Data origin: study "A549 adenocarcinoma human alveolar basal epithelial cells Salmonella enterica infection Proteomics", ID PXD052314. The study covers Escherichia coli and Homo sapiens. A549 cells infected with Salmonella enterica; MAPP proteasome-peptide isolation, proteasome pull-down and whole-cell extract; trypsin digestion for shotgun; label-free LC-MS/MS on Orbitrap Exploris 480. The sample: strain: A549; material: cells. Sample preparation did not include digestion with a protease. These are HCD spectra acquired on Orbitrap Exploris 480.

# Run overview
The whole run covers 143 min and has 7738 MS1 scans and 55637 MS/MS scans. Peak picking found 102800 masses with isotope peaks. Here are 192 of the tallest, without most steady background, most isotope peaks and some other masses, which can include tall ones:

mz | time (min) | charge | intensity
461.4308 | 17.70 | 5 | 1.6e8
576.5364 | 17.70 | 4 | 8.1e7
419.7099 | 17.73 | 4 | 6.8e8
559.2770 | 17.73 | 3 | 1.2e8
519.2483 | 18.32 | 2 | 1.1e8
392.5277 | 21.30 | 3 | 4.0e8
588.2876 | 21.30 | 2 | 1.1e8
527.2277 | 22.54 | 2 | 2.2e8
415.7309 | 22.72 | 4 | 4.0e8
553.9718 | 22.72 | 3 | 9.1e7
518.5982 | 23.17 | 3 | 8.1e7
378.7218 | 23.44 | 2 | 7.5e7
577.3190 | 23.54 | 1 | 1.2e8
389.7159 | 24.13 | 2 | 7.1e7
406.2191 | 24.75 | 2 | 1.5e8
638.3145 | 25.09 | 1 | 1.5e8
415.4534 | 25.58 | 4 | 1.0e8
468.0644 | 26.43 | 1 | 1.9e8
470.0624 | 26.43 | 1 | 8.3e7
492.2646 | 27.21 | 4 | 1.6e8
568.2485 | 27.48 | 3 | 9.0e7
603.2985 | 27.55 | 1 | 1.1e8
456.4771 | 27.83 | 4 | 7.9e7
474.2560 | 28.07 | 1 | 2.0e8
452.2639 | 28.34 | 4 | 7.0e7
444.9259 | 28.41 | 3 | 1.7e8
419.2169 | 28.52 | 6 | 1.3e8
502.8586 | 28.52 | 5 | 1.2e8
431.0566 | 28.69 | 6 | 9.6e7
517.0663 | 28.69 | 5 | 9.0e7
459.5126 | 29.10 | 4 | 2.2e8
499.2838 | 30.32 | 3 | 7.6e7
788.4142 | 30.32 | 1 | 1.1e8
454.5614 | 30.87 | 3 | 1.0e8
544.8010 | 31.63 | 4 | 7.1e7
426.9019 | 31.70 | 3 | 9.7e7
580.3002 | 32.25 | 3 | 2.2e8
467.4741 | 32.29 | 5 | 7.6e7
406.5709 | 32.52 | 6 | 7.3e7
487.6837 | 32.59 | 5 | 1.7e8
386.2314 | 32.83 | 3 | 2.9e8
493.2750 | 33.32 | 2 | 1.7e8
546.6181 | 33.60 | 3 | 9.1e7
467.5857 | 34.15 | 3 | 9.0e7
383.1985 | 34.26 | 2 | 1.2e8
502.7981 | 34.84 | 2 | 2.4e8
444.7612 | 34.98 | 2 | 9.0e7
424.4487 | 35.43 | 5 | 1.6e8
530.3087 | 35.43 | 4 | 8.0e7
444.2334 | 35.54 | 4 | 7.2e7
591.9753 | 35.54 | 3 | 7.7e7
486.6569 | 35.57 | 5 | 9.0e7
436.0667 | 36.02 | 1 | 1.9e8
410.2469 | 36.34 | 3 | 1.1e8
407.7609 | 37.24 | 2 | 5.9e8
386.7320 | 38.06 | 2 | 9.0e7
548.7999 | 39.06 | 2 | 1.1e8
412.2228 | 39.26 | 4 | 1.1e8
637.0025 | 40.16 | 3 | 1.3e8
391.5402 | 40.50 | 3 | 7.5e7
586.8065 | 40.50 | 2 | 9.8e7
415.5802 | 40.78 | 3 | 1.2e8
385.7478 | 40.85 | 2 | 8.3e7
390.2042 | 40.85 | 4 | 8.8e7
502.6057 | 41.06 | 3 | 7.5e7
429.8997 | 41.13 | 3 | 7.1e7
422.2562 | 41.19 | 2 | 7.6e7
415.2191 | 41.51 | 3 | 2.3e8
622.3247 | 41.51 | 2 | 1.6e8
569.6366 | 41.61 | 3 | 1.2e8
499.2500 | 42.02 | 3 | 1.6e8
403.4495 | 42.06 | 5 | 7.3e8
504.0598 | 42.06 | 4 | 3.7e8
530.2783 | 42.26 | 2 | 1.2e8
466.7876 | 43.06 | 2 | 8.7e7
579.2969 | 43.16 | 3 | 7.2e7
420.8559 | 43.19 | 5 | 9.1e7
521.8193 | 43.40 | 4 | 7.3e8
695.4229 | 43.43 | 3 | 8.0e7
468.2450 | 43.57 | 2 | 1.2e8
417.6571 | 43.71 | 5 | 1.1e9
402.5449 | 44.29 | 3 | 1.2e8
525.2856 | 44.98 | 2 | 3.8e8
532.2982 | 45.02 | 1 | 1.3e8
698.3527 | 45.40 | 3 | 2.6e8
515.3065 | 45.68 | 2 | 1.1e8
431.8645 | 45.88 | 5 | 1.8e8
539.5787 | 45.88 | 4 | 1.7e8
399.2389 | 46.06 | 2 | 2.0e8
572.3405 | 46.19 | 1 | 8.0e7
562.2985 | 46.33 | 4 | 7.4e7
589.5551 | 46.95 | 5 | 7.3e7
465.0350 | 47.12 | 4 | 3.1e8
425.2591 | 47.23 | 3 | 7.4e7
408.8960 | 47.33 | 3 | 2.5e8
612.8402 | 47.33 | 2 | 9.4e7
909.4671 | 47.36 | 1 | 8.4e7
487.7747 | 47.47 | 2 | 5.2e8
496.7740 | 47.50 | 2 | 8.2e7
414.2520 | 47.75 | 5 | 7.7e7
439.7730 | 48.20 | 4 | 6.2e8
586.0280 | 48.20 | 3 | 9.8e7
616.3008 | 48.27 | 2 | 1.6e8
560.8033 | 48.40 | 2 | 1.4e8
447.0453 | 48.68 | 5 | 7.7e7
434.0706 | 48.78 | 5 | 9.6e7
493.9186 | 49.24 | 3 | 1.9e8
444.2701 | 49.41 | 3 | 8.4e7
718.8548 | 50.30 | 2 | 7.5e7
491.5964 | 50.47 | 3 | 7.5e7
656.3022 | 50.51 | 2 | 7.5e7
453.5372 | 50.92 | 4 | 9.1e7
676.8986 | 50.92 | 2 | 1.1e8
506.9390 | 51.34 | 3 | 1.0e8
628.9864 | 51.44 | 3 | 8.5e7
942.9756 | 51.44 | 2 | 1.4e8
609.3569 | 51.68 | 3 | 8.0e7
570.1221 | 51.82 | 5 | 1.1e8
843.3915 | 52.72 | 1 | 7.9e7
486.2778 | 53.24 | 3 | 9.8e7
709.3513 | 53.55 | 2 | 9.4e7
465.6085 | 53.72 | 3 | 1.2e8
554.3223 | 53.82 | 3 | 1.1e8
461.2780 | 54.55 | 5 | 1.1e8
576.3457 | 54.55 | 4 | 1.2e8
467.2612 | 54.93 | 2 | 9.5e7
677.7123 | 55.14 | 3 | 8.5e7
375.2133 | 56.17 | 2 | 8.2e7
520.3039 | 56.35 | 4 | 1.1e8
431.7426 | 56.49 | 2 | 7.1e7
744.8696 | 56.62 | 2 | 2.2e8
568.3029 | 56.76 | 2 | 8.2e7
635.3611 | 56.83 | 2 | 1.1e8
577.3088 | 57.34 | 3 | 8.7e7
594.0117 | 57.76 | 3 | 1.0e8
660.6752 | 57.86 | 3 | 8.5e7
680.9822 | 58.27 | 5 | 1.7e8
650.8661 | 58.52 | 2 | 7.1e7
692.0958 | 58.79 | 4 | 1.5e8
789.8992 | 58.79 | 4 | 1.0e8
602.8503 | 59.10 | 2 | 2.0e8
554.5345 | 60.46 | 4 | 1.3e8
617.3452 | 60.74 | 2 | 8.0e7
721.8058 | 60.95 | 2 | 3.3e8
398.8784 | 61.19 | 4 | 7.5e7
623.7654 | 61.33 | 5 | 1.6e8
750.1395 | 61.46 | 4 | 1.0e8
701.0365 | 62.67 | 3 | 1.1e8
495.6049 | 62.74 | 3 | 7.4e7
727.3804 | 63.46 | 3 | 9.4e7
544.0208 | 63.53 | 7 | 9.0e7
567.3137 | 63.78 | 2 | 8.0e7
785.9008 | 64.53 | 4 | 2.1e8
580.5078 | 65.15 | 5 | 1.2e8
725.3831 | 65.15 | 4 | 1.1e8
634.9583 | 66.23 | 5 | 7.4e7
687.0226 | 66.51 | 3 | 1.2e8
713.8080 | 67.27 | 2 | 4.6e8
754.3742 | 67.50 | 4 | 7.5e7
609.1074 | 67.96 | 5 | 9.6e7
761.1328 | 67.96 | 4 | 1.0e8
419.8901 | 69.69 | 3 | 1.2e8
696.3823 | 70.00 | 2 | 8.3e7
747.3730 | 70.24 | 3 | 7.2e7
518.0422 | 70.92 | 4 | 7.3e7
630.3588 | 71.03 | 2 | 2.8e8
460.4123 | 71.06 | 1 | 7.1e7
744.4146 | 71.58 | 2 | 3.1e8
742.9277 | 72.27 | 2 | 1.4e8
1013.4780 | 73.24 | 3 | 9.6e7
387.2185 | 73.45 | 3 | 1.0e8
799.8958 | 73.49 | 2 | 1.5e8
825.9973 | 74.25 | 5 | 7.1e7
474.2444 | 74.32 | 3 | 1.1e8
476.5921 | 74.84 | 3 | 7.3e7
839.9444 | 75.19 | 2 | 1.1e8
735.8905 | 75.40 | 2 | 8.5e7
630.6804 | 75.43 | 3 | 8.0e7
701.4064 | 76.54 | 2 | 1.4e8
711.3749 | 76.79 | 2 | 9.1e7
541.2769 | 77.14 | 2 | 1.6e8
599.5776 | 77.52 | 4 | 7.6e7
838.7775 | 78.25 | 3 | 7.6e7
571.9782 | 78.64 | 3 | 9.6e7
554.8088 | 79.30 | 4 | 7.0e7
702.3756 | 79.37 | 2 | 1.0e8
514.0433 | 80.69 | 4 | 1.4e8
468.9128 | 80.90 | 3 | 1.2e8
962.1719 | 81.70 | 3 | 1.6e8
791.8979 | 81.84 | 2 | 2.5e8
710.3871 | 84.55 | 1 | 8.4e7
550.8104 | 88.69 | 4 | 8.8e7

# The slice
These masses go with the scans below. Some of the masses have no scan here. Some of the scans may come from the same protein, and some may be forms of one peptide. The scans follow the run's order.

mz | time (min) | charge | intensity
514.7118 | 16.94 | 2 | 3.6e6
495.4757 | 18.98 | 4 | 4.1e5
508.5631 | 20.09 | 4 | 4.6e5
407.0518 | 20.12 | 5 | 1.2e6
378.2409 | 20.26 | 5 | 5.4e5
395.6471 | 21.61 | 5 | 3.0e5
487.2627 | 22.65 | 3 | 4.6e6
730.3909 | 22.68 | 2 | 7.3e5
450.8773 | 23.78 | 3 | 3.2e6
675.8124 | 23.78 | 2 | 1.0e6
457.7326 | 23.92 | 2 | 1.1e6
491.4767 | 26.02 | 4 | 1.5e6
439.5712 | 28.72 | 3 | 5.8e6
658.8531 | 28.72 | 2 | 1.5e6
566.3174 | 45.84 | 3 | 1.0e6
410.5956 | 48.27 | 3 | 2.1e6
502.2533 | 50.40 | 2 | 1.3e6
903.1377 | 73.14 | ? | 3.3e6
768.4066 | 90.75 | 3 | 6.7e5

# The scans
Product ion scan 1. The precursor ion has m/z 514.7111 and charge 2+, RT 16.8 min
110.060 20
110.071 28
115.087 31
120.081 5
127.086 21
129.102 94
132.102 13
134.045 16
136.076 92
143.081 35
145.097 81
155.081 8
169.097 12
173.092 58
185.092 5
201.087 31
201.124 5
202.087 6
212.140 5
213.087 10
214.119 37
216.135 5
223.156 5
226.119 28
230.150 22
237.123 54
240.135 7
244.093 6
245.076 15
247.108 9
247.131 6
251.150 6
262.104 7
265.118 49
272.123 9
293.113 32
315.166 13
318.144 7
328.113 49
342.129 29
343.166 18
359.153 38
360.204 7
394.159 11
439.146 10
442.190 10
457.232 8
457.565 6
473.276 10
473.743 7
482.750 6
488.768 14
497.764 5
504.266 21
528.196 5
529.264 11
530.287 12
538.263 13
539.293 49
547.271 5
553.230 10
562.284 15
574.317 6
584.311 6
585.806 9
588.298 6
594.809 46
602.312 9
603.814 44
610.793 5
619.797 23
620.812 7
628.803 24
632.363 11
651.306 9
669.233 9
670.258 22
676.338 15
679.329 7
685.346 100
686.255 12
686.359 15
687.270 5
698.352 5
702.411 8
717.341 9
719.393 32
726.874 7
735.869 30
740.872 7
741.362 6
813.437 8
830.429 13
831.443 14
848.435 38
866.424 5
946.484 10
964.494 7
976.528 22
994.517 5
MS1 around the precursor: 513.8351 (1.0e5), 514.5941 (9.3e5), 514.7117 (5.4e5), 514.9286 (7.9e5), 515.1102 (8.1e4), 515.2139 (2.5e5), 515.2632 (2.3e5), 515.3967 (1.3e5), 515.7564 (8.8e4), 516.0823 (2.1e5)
Fragment annotation: no ion series assigned
Best hit: unidentified
Some peaks fit a peptide that may have been co-isolated: ATYETKESKKEDL (3+, m/z 514.59): y1 132.102, b2 173.092, y2 247.131, y4 504.266, y5 632.363, y6 719.393, y7 848.435, y8 976.528

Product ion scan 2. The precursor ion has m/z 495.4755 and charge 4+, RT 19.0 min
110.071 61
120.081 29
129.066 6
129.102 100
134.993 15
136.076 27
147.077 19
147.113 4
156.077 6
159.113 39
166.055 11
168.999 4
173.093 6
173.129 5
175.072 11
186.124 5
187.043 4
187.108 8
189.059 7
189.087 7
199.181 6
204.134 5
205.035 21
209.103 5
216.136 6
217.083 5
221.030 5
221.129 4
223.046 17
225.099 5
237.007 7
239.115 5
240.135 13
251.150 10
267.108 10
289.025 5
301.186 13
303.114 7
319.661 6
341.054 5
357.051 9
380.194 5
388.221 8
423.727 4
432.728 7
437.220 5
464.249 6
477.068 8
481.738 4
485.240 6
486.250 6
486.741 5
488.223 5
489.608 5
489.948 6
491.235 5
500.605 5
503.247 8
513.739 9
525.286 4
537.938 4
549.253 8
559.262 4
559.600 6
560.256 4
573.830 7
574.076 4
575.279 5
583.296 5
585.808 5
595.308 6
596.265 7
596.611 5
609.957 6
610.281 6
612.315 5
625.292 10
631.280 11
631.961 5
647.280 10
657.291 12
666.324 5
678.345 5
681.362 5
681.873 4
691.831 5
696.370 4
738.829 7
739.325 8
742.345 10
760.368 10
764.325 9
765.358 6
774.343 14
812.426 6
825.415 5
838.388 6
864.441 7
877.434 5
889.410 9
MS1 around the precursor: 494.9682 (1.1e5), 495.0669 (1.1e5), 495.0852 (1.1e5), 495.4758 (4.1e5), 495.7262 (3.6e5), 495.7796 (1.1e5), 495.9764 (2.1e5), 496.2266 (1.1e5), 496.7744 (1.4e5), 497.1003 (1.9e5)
Fragment annotation:
166.055 → y1
303.114 → y2
560.256 → y4
647.280 → y5
760.368 → y6
889.410 → y7
513.739 → y8++
549.253 → y9++
657.291 → y11++
738.829 → y12++
774.343 → y13++
838.388 → y14++
559.262 → y14+++
631.280 → y16+++
175.072 → b2
503.247 → b5
559.600 → b15+++
239.115 → y2-CH4SO
696.370 → y6-CH4SO
742.345 → y6-H2O
825.415 → y7-CH4SO
481.738 → y8-CH4SO++
625.292 → y11-CH4SO++
485.240 → b5-H2O
765.358 → b14-H2O++
147.077 → a2
380.194 → internal HEI
110.071 → imm(H)
136.076 → imm(Y)
739.325 → y12++ isotope
Best hit: SSEKAYSEAHEISKEHM(+15.99) (99%)
Source protein: 14-3-3 protein gamma (YWHAG, P61981)

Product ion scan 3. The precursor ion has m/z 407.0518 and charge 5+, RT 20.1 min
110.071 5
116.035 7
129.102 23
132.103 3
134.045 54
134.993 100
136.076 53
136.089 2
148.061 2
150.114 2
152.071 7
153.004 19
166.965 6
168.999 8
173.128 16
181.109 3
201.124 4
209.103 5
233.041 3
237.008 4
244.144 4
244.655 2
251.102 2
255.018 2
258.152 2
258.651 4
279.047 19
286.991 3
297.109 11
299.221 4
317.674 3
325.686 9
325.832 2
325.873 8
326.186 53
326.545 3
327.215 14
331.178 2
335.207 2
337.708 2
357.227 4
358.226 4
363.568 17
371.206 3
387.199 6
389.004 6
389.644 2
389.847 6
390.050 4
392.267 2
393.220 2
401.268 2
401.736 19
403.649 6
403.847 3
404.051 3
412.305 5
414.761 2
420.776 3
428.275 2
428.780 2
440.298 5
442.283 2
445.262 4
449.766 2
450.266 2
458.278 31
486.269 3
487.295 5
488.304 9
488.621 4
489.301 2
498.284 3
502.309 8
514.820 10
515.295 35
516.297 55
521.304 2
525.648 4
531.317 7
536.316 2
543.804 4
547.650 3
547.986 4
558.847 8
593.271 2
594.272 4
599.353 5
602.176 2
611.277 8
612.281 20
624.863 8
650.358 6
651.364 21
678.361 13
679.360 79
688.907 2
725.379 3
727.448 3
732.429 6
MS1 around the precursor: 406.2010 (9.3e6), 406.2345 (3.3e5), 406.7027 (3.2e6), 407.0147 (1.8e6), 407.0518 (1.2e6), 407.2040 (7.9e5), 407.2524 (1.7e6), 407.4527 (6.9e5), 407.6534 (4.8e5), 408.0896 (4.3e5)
Fragment annotation:
337.708 → y6++
401.736 → y7++
458.278 → y8++
514.820 → y9++
624.863 → y11++
688.907 → y12++
732.429 → y13++
488.621 → y13+++
531.317 → y14+++
327.215 → b3
440.298 → b4
392.267 → b7++
420.776 → b8++
502.309 → b9++
335.207 → b9+++
558.847 → b10++
393.220 → y7-NH3++
449.766 → y8-NH3++
299.221 → a3
412.305 → a4
403.649 → prec-NH3^5
136.076 → imm(Y)
403.847 → prec-NH3^5 isotope
404.051 → prec-NH3^5 2nd isotope
450.266 → y8-NH3++ isotope
Best hit: RGIIKSKGYILQAKRRGS (99%)
Source protein: Glutamate--cysteine ligase regulatory subunit (GCLM, P48507)

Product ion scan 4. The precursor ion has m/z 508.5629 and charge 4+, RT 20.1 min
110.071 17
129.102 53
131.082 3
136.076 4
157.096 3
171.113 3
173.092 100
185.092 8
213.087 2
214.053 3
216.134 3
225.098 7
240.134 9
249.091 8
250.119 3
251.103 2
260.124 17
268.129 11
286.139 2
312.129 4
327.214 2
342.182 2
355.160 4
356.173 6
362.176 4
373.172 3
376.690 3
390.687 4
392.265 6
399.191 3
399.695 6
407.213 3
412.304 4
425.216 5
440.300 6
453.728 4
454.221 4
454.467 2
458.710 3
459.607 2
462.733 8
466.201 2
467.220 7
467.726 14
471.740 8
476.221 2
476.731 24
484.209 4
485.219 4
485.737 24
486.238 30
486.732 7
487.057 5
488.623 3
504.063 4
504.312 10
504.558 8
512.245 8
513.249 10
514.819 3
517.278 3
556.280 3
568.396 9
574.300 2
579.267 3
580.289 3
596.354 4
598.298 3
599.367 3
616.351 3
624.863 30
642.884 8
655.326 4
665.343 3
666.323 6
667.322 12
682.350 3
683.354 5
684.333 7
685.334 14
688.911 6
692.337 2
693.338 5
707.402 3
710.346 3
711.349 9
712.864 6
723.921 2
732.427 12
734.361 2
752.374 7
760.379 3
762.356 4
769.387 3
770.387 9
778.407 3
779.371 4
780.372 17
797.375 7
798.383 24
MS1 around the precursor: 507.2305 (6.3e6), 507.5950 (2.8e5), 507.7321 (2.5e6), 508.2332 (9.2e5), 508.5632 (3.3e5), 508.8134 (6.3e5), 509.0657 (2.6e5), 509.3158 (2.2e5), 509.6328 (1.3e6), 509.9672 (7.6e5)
Same neutral mass as scan 3, at another charge and at about the same time. Shared peaks include scan 3's b3, b4, b7++, y9++, y11++, y12++, y13++ and y13+++.
Fragment annotation:
514.819 → y9++
596.354 → y10++
624.863 → y11++
688.911 → y12++
459.607 → y12+++
732.427 → y13++
488.623 → y13+++
327.214 → b3
440.300 → b4
568.396 → b5
392.265 → b7++
616.351 → y11-NH3++
723.921 → y13-NH3++
412.304 → a4
504.063 → prec-H2O++++
504.312 → prec-NH3++++
136.076 → imm(Y)
504.558 → prec-NH3++++ isotope
Best hit: RGIIKSKGYILQAKRRGS (90%)
Source protein: Glutamate--cysteine ligase regulatory subunit (GCLM, P48507)

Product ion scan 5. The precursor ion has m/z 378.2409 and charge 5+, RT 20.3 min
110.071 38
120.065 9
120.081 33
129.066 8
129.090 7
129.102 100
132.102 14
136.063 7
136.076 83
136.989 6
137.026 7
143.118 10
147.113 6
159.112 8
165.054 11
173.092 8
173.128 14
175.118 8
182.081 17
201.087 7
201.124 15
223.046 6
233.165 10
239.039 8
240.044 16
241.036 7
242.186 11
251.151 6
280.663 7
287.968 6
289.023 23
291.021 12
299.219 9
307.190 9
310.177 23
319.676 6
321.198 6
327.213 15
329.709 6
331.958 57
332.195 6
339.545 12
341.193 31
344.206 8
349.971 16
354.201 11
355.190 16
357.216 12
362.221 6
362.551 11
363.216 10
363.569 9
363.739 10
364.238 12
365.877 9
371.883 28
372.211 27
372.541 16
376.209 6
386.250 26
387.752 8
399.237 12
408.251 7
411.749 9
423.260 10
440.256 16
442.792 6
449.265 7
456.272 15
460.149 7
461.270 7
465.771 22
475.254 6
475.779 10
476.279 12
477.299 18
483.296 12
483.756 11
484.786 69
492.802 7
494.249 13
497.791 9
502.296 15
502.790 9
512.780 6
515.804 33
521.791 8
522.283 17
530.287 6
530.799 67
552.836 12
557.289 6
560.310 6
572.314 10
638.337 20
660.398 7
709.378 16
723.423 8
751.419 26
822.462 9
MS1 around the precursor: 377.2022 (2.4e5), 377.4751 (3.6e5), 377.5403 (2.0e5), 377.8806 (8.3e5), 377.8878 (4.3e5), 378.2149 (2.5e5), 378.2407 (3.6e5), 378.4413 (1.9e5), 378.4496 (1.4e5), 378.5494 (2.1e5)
Relative to scan 4, the neutral mass is about 144.05 Da lighter. Shared peaks include that scan's b3. Moved by the same mass, divided by the ion's charge: scan 4's y9++ to 442.792 (y7++ here), y11++ to 552.836 (y9++ here), y13++ to 660.398 (y11++ here).
Fragment annotation:
175.118 → y1
329.709 → y5++
386.250 → y6++
442.792 → y7++
552.836 → y9++
660.398 → y11++
483.296 → y12+++
327.213 → b3
321.198 → y5-NH3++
299.219 → a3
136.076 → imm(Y)
Best hit: RGIIKSKGYILQAKRR (99%)
Source protein: Glutamate--cysteine ligase regulatory subunit (GCLM, P48507)

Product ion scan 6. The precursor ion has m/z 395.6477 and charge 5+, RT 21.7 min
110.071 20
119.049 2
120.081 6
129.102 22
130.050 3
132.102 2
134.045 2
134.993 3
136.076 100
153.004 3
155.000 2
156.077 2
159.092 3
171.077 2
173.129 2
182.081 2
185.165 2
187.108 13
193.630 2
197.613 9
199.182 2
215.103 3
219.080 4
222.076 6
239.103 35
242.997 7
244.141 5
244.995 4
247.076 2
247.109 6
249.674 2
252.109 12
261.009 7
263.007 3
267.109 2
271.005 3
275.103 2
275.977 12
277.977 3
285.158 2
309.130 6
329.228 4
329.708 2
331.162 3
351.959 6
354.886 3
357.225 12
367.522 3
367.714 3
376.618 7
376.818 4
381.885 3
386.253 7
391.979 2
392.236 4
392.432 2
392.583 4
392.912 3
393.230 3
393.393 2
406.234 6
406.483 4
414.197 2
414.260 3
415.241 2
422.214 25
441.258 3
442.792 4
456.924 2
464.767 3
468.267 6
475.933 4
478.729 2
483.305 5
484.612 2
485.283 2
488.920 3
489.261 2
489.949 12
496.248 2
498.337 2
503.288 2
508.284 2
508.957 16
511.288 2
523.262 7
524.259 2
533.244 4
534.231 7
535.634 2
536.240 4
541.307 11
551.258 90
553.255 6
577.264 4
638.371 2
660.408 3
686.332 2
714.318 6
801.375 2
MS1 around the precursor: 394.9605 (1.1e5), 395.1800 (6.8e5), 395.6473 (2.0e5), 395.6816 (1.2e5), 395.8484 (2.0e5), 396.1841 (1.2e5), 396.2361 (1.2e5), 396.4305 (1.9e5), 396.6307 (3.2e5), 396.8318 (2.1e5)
Relative to scan 5, the neutral mass is about 87.03 Da heavier. Shared peaks include scan 5's y5++, y6++, y7++, y11++ and y12+++.
Fragment annotation:
329.708 → y5++
386.253 → y6++
442.792 → y7++
660.408 → y11++
483.305 → y12+++
244.141 → b2
392.236 → prec-NH3^5
136.076 → imm(Y)
Best hit: SRGIIKSKGYILQAKRR (90%)
Source protein: Glutamate--cysteine ligase regulatory subunit (GCLM, P48507)

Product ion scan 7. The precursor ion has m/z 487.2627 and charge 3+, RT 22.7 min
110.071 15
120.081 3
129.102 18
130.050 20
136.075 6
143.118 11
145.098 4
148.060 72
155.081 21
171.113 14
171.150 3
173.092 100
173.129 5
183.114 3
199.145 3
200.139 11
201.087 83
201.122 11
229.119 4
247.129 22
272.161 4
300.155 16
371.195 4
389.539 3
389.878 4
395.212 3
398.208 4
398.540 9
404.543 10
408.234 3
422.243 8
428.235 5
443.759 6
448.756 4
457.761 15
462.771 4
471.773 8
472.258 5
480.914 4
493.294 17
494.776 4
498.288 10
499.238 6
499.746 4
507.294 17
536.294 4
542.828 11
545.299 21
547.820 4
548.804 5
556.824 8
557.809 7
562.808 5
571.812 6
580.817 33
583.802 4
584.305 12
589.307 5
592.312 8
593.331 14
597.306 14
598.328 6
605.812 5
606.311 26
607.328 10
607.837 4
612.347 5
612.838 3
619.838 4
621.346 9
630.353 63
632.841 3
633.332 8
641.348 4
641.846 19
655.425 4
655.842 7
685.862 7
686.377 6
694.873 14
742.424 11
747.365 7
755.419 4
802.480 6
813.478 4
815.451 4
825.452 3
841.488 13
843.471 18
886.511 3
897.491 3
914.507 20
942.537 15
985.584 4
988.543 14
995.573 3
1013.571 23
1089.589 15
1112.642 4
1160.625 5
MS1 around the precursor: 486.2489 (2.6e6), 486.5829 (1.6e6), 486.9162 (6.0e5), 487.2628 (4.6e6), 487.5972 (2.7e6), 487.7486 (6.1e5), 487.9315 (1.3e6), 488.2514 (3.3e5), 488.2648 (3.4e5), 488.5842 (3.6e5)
Fragment annotation:
148.060 → y1
247.129 → y2
802.480 → y7
988.543 → y9
494.776 → y9++
1089.589 → y10
545.299 → y10++
1160.625 → y11
580.817 → y11++
630.353 → y12++
694.873 → y13++
201.087 → b2
300.155 → b3
371.195 → b4
607.328 → b12++
130.050 → y1-H2O
229.119 → y2-H2O
536.294 → y10-H2O++
571.812 → y11-H2O++
621.346 → y12-H2O++
685.862 → y13-H2O++
598.328 → b12-H2O++
173.092 → a2
272.161 → a3
143.118 → internal VA-CO
171.113 → internal VA
171.150 → internal VV-CO
173.129 → internal TV-CO
183.114 → internal TV-H2O
199.145 → internal VV
201.122 → internal TV
Best hit: AEVATGEKRATVVE (99%)
Source protein: 14-3-3 protein gamma (YWHAG, P61981)

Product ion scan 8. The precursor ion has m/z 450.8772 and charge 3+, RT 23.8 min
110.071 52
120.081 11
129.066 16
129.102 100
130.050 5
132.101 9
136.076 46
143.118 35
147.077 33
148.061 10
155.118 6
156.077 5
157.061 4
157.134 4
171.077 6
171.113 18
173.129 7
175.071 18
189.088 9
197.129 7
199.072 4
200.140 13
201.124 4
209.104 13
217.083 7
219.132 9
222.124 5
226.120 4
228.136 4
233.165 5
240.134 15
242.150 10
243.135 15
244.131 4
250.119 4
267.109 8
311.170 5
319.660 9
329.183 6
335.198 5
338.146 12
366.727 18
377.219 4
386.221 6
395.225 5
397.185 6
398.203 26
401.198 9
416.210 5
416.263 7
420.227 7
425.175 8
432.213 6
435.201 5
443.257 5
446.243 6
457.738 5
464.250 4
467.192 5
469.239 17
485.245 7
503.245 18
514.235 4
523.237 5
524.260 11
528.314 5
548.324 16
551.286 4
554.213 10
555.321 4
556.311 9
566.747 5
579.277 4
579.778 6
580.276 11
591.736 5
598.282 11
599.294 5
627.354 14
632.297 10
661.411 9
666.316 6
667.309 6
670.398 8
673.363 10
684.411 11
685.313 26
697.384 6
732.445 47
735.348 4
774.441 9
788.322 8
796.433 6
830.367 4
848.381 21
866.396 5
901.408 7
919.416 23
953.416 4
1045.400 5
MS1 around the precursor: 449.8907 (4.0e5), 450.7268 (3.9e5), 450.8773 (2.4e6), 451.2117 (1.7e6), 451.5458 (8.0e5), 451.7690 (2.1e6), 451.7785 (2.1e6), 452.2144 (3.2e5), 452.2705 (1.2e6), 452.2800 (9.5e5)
Against scan 2, this peptide measures about 628.26 Da lighter. Shared peaks include scan 2's b2 and b5. Shifted by that mass, divided by the ion's charge: scan 2's y6 to 132.101 (y1 here), y14++ to 524.260 (y9++ here).
Fragment annotation:
132.101 → y1
398.203 → y3
469.239 → y4
598.282 → y5
685.313 → y6
848.381 → y7
919.416 → y8
524.260 → y9++
632.297 → y11++
175.071 → b2
432.213 → b4
503.245 → b5
666.316 → b6
953.416 → b9
243.135 → y2-H2O
226.120 → y4-H2O++
580.276 → y5-H2O
667.309 → y6-H2O
830.367 → y7-H2O
901.408 → y8-H2O
579.778 → y10-H2O++
157.061 → b2-H2O
485.245 → b5-H2O
147.077 → a2
311.170 → internal EKA-H2O
329.183 → internal EKA
338.146 → internal EAH
416.210 → internal SEKA
425.175 → internal SEAH
110.071 → imm(H)
136.076 → imm(Y)
Best hit: SSEKAYSEAHEI (99%)
Source protein: 14-3-3 protein gamma (YWHAG, P61981)

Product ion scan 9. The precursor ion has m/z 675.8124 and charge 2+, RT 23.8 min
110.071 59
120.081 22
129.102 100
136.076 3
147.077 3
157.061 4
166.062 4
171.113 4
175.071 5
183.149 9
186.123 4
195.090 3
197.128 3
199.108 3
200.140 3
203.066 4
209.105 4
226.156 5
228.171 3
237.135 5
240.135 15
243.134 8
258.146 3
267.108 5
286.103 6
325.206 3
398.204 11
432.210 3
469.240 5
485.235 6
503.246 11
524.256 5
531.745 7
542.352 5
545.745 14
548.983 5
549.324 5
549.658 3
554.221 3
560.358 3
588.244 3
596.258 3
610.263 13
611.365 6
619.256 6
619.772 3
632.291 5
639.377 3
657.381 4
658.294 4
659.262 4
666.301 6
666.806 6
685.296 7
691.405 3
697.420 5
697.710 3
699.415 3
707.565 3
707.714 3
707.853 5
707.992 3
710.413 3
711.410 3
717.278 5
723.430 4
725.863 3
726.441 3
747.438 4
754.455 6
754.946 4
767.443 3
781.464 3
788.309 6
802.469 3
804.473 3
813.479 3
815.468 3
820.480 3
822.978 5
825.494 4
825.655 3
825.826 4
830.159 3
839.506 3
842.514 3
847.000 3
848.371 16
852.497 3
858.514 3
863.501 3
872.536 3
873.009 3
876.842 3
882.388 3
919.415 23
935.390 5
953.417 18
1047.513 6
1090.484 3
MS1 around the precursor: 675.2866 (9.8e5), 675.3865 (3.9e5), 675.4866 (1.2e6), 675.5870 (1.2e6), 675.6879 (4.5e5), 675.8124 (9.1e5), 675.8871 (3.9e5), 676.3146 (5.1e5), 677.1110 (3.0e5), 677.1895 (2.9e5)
Same neutral mass as scan 8, at another charge and at about the same time. The peaks in common include that scan's b6, b9, y3, y4, y7, y8, y9++ and y11++.
Fragment annotation:
398.204 → y3
469.240 → y4
848.371 → y7
919.415 → y8
1047.513 → y9
524.256 → y9++
632.291 → y11++
175.071 → b2
432.210 → b4
503.246 → b5
666.301 → b6
882.388 → b8
953.417 → b9
1090.484 → b10
545.745 → b10++
610.263 → b11++
243.134 → y2-H2O
157.061 → b2-H2O
286.103 → b3-H2O
485.235 → b5-H2O
147.077 → a2
666.806 → prec-H2O++
110.071 → imm(H)
136.076 → imm(Y)
Best hit: SSEKAYSEAHEI (99%)
Source protein: 14-3-3 protein gamma (YWHAG, P61981)

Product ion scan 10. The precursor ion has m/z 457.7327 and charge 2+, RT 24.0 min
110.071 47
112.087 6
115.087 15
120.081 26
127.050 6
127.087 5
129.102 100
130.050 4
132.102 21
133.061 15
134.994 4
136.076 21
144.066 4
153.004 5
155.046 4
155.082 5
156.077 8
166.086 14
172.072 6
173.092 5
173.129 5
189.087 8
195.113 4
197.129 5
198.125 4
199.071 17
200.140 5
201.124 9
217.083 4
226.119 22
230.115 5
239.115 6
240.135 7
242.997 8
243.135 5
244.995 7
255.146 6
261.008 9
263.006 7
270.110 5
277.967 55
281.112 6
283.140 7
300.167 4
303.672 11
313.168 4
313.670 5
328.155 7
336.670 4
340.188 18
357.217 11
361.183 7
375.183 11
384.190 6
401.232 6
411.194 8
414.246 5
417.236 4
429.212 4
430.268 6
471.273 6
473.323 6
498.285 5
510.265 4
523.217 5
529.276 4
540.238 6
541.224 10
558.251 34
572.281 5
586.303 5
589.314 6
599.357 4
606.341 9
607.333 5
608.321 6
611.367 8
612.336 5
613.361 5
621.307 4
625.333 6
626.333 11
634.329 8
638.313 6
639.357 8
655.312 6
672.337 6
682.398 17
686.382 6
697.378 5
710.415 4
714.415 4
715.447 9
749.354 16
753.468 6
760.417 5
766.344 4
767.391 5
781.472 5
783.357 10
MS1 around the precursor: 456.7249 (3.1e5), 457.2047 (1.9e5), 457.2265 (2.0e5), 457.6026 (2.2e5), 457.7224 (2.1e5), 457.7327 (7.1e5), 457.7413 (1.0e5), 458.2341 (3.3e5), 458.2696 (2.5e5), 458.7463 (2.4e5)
Fragment annotation:
132.102 → y1
357.217 → y3
172.072 → b2
300.167 → b3
429.212 → b4
558.251 → b5
655.312 → b6
328.155 → b6++
783.357 → b7
243.135 → y2-NH3
340.188 → y3-NH3
155.046 → b2-NH3
283.140 → b3-NH3
411.194 → b4-H2O
540.238 → b5-H2O
541.224 → b5-NH3
766.344 → b7-NH3
Best hit: GNKEEPQI (85%)
Source protein: CTP synthase 2 (CTPS2, Q9NRF8)

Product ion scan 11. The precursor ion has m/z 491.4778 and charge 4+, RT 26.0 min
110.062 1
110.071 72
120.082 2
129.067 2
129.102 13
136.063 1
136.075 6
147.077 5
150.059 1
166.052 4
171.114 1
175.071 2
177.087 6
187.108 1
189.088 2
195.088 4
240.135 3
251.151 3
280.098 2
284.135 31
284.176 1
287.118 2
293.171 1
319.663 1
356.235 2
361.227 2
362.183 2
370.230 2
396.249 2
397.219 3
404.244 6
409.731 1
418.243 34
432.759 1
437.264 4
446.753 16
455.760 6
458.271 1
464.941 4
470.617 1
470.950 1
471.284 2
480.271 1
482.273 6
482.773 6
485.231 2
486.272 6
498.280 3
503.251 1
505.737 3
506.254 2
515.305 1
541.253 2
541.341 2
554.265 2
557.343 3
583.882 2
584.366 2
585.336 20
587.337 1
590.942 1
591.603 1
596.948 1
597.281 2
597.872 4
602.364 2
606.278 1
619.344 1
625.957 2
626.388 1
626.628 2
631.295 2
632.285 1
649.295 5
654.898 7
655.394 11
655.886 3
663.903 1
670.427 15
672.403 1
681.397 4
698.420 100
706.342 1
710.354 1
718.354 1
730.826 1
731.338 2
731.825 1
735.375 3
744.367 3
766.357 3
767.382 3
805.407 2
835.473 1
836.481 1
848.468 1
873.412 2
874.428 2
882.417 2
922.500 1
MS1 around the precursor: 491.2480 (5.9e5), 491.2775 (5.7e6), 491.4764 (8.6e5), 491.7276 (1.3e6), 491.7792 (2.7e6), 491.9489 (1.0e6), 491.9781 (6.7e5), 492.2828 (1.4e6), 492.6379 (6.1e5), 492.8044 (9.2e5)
Relative to scan 2, this peptide measures about 15.99 Da lighter. Recurring here: scan 2's b2 and b5. Shifted by that mass: scan 2's y1 to 150.059, y2 to 287.118, y5 to 631.295, y6 to 744.367, y7 to 873.412.
Fragment annotation:
150.059 → y1
287.118 → y2
631.295 → y5
744.367 → y6
873.412 → y7
505.737 → y8++
541.253 → y9++
649.295 → y11++
730.826 → y12++
766.357 → y13++
596.948 → y15+++
625.957 → y16+++
175.071 → b2
503.251 → b5
485.231 → b5-H2O
147.077 → a2
110.071 → imm(H)
136.075 → imm(Y)
597.281 → y15+++ isotope
Best hit: SSEKAYSEAHEISKEHM (99%)
Source protein: 14-3-3 protein gamma (YWHAG, P61981)
Probably mixed in: RESIVLHGA (2+, m/z 491.28): y3 284.135, y4 397.219, b5 585.336, b6 698.420

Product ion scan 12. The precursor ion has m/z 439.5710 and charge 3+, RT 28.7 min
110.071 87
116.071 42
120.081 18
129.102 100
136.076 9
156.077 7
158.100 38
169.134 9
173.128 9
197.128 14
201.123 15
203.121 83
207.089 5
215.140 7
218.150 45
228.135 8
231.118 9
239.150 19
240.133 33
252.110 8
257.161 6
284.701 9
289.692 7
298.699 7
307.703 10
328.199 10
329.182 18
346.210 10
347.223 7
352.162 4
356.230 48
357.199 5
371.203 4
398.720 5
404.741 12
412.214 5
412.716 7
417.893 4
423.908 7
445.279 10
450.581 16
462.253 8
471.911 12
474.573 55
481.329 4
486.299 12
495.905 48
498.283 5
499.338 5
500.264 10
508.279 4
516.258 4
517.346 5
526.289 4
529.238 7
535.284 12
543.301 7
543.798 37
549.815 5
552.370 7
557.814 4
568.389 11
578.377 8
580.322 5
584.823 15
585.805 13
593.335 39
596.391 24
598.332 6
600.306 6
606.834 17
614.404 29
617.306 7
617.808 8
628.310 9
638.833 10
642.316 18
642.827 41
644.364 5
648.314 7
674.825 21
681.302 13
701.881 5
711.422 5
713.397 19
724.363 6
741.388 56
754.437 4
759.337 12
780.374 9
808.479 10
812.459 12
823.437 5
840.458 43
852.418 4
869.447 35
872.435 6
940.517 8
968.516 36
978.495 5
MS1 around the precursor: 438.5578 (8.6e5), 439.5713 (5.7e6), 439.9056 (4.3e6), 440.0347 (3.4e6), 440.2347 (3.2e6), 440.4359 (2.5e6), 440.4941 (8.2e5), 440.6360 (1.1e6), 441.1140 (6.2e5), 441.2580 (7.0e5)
Fragment annotation:
218.150 → y2
346.210 → y3
445.279 → y4
543.798 → y9++
593.335 → y10++
231.118 → b2
759.337 → b6
872.435 → b7
201.123 → y2-NH3
328.199 → y3-H2O
329.182 → y3-NH3
535.284 → y9-NH3++
584.823 → y10-NH3++
203.121 → a2
Best hit: MVDREQLVQKA (99%)
Source protein: 14-3-3 protein gamma (YWHAG, P61981)

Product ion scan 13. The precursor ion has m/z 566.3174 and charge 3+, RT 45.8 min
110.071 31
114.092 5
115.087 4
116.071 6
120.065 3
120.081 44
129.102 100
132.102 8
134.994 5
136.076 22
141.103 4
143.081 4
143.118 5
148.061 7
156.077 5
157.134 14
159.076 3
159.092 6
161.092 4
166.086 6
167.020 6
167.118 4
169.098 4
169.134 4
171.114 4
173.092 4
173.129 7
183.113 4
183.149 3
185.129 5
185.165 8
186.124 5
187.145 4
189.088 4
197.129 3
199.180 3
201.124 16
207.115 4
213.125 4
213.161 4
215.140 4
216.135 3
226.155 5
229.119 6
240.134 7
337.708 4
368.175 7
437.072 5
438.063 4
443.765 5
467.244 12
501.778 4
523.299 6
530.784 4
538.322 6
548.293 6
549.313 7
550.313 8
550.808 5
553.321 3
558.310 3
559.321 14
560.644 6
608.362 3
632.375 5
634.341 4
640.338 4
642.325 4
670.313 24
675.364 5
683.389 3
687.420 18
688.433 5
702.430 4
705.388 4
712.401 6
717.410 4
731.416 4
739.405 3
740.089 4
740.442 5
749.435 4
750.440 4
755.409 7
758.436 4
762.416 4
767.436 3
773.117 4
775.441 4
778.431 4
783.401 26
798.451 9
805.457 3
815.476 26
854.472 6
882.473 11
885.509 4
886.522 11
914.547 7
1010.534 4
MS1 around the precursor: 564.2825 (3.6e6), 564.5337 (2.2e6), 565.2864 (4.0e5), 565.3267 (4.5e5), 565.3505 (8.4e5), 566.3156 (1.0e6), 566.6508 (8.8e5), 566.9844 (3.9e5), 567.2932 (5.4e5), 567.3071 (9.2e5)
Fragment annotation:
148.061 → y1
559.321 → y5
687.420 → y6
815.476 → y7
914.547 → y8
778.431 → y13++
207.115 → b3++
670.313 → b5
783.401 → b6
882.473 → b7
1010.534 → b8
683.389 → b11++
775.441 → b13++
798.451 → y7-NH3
712.401 → y12-NH3++
731.416 → b12-NH3++
114.092 → a1
229.119 → a2
642.325 → a5
755.409 → a6
854.472 → a7
560.644 → prec-NH3+++
Best hit: (+42.01)-VDREQLVQKARLAE (99%)
Source protein: 14-3-3 protein gamma (YWHAG, P61981)

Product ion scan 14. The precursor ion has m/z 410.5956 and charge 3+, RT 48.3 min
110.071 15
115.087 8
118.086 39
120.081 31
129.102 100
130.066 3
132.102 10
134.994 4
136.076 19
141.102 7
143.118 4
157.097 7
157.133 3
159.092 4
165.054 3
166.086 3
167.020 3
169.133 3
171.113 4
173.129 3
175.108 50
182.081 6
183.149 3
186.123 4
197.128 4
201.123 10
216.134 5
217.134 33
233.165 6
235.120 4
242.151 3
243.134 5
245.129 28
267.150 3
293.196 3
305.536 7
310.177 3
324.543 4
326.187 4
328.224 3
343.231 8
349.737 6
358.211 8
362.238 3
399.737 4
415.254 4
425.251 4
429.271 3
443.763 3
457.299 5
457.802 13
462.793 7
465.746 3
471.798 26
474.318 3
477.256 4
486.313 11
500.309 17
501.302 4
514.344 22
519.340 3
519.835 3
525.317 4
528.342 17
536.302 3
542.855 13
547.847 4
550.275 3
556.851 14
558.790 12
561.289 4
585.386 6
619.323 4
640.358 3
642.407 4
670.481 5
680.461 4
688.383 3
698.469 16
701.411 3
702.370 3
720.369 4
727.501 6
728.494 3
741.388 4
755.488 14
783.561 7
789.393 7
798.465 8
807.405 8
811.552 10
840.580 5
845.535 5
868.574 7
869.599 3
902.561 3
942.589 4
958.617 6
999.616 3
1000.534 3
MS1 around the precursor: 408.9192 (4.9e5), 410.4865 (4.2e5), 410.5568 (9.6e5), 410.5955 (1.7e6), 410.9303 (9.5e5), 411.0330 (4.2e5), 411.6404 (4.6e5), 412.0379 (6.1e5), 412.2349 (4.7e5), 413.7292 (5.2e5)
Fragment annotation:
118.086 → y1
175.108 → y2
585.386 → b5
293.196 → b5++
698.469 → b6
349.737 → b6++
942.589 → b8
471.798 → b8++
528.342 → b9++
556.851 → b10++
157.097 → y2-H2O
680.461 → b6-H2O
462.793 → b8-H2O++
519.340 → b9-H2O++
547.847 → b10-H2O++
358.211 → internal IPF
514.344 → internal RTKK
120.081 → imm(F)
Best hit: ARTKKIPFLGV (90%)
Source protein: CTP synthase 2 (CTPS2, Q9NRF8)

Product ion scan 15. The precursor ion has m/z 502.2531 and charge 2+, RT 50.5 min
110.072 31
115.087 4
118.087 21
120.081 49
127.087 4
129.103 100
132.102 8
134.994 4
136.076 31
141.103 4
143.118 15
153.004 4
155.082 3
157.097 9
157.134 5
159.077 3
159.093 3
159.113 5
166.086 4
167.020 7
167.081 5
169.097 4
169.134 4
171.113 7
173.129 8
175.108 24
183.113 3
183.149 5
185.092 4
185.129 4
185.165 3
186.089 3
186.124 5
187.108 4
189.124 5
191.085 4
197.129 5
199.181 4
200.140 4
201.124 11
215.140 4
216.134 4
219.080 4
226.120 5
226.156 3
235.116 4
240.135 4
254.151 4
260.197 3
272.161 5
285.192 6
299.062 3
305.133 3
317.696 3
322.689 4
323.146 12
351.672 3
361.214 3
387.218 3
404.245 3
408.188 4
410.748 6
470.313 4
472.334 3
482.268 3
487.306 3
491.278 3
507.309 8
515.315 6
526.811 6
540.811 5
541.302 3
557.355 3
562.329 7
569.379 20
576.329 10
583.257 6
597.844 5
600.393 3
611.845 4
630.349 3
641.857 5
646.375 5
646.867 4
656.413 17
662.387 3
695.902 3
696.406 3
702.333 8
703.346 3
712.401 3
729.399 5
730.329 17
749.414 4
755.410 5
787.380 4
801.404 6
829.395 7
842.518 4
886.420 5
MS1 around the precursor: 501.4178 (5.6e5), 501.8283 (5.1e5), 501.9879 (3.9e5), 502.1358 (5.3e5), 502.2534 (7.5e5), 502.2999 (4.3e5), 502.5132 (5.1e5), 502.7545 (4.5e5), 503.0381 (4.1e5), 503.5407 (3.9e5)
Fragment annotation:
118.087 → y1
175.108 → y2
186.089 → b2
323.146 → b3
583.257 → b5
730.329 → b6
829.395 → b7
886.420 → b8
157.097 → y2-H2O
305.133 → b3-H2O
702.333 → a6
801.404 → a7
110.072 → imm(H)
120.081 → imm(F)
136.076 → imm(Y)
Best hit: ANHPYFVGV (90%)
Source protein: CTP synthase 2 (CTPS2, Q9NRF8)

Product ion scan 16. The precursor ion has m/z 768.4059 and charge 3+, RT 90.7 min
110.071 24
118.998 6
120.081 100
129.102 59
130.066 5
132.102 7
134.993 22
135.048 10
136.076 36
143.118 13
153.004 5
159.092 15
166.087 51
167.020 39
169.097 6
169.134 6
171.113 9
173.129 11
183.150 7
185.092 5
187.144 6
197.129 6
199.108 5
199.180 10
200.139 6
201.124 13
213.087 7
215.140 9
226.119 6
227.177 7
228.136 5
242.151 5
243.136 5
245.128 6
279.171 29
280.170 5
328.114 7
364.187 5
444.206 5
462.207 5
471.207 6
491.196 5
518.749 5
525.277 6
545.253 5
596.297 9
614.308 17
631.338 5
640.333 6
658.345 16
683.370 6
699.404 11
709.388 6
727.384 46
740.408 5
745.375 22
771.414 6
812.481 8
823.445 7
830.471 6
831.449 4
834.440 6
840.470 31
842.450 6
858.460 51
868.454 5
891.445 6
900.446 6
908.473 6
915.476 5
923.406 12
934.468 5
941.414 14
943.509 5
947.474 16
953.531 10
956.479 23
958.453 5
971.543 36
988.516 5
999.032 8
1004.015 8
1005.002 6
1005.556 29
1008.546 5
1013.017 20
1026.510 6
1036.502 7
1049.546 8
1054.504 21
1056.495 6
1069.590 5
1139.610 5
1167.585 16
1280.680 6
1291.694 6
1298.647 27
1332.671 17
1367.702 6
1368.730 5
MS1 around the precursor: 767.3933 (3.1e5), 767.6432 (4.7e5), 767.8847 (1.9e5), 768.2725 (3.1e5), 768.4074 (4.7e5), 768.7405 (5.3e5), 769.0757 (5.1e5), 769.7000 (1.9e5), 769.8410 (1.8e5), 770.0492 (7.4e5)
Fragment annotation:
166.087 → y1
279.171 → y2
1005.556 → y8
1332.671 → y11
823.445 → y14++
200.139 → b2
444.206 → b4
545.253 → b5
658.345 → b6
745.375 → b7
858.460 → b8
971.543 → b9
1298.647 → b12
956.479 → b17++
1013.017 → b18++
771.414 → y13-NH3++
640.333 → b6-H2O
364.187 → b7-H2O++
953.531 → b9-H2O
947.474 → b17-H2O++
1004.015 → b18-H2O++
328.114 → internal PDD
614.308 → internal PRQMT
120.081 → imm(F)
Best hit: KAEDTISILPDDPRQMTLLF (99%)
Source protein: Protein Churchill (CHURC1, Q8WUH1)

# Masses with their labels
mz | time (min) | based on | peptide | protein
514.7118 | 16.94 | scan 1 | unassigned | -
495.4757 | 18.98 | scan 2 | SSEKAYSEAHEISKEHM(+15.99) | YWHAG
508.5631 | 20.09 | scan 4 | RGIIKSKGYILQAKRRGS | GCLM
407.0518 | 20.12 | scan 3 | RGIIKSKGYILQAKRRGS | GCLM
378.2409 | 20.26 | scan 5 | RGIIKSKGYILQAKRR | GCLM
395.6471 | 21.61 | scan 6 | SRGIIKSKGYILQAKRR | GCLM
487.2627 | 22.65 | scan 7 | AEVATGEKRATVVE | YWHAG
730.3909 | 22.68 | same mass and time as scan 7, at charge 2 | AEVATGEKRATVVE | YWHAG
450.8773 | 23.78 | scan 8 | SSEKAYSEAHEI | YWHAG
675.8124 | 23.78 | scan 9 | SSEKAYSEAHEI | YWHAG
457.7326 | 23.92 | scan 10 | GNKEEPQI | CTPS2
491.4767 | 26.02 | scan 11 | SSEKAYSEAHEISKEHM | YWHAG
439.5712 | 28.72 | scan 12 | MVDREQLVQKA | YWHAG
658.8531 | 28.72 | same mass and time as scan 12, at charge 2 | MVDREQLVQKA | YWHAG
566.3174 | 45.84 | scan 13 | (+42.01)-VDREQLVQKARLAE | YWHAG
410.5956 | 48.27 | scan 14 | ARTKKIPFLGV | CTPS2
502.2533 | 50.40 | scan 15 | ANHPYFVGV | CTPS2
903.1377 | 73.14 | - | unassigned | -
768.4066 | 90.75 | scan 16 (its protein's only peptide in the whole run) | KAEDTISILPDDPRQMTLLF | CHURC1 (rests on one peptide)

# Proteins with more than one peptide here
- Scans 2, 7, 8, 9, 11, 12 and 13: 5 peptides of 14-3-3 protein gamma (YWHAG, P61981). These scans cover residues 1-15 and 135-165 of its 247 residues.
- Scans 3, 4, 5 and 6: 3 peptides of Glutamate--cysteine ligase regulatory subunit (GCLM, P48507). These scans cover residues 256-274 of its 274 residues.
- Scans 10, 14 and 15: 3 peptides of CTP synthase 2 (CTPS2, Q9NRF8). These scans cover residues 135-142, 388-398 and 515-523 of its 586 residues.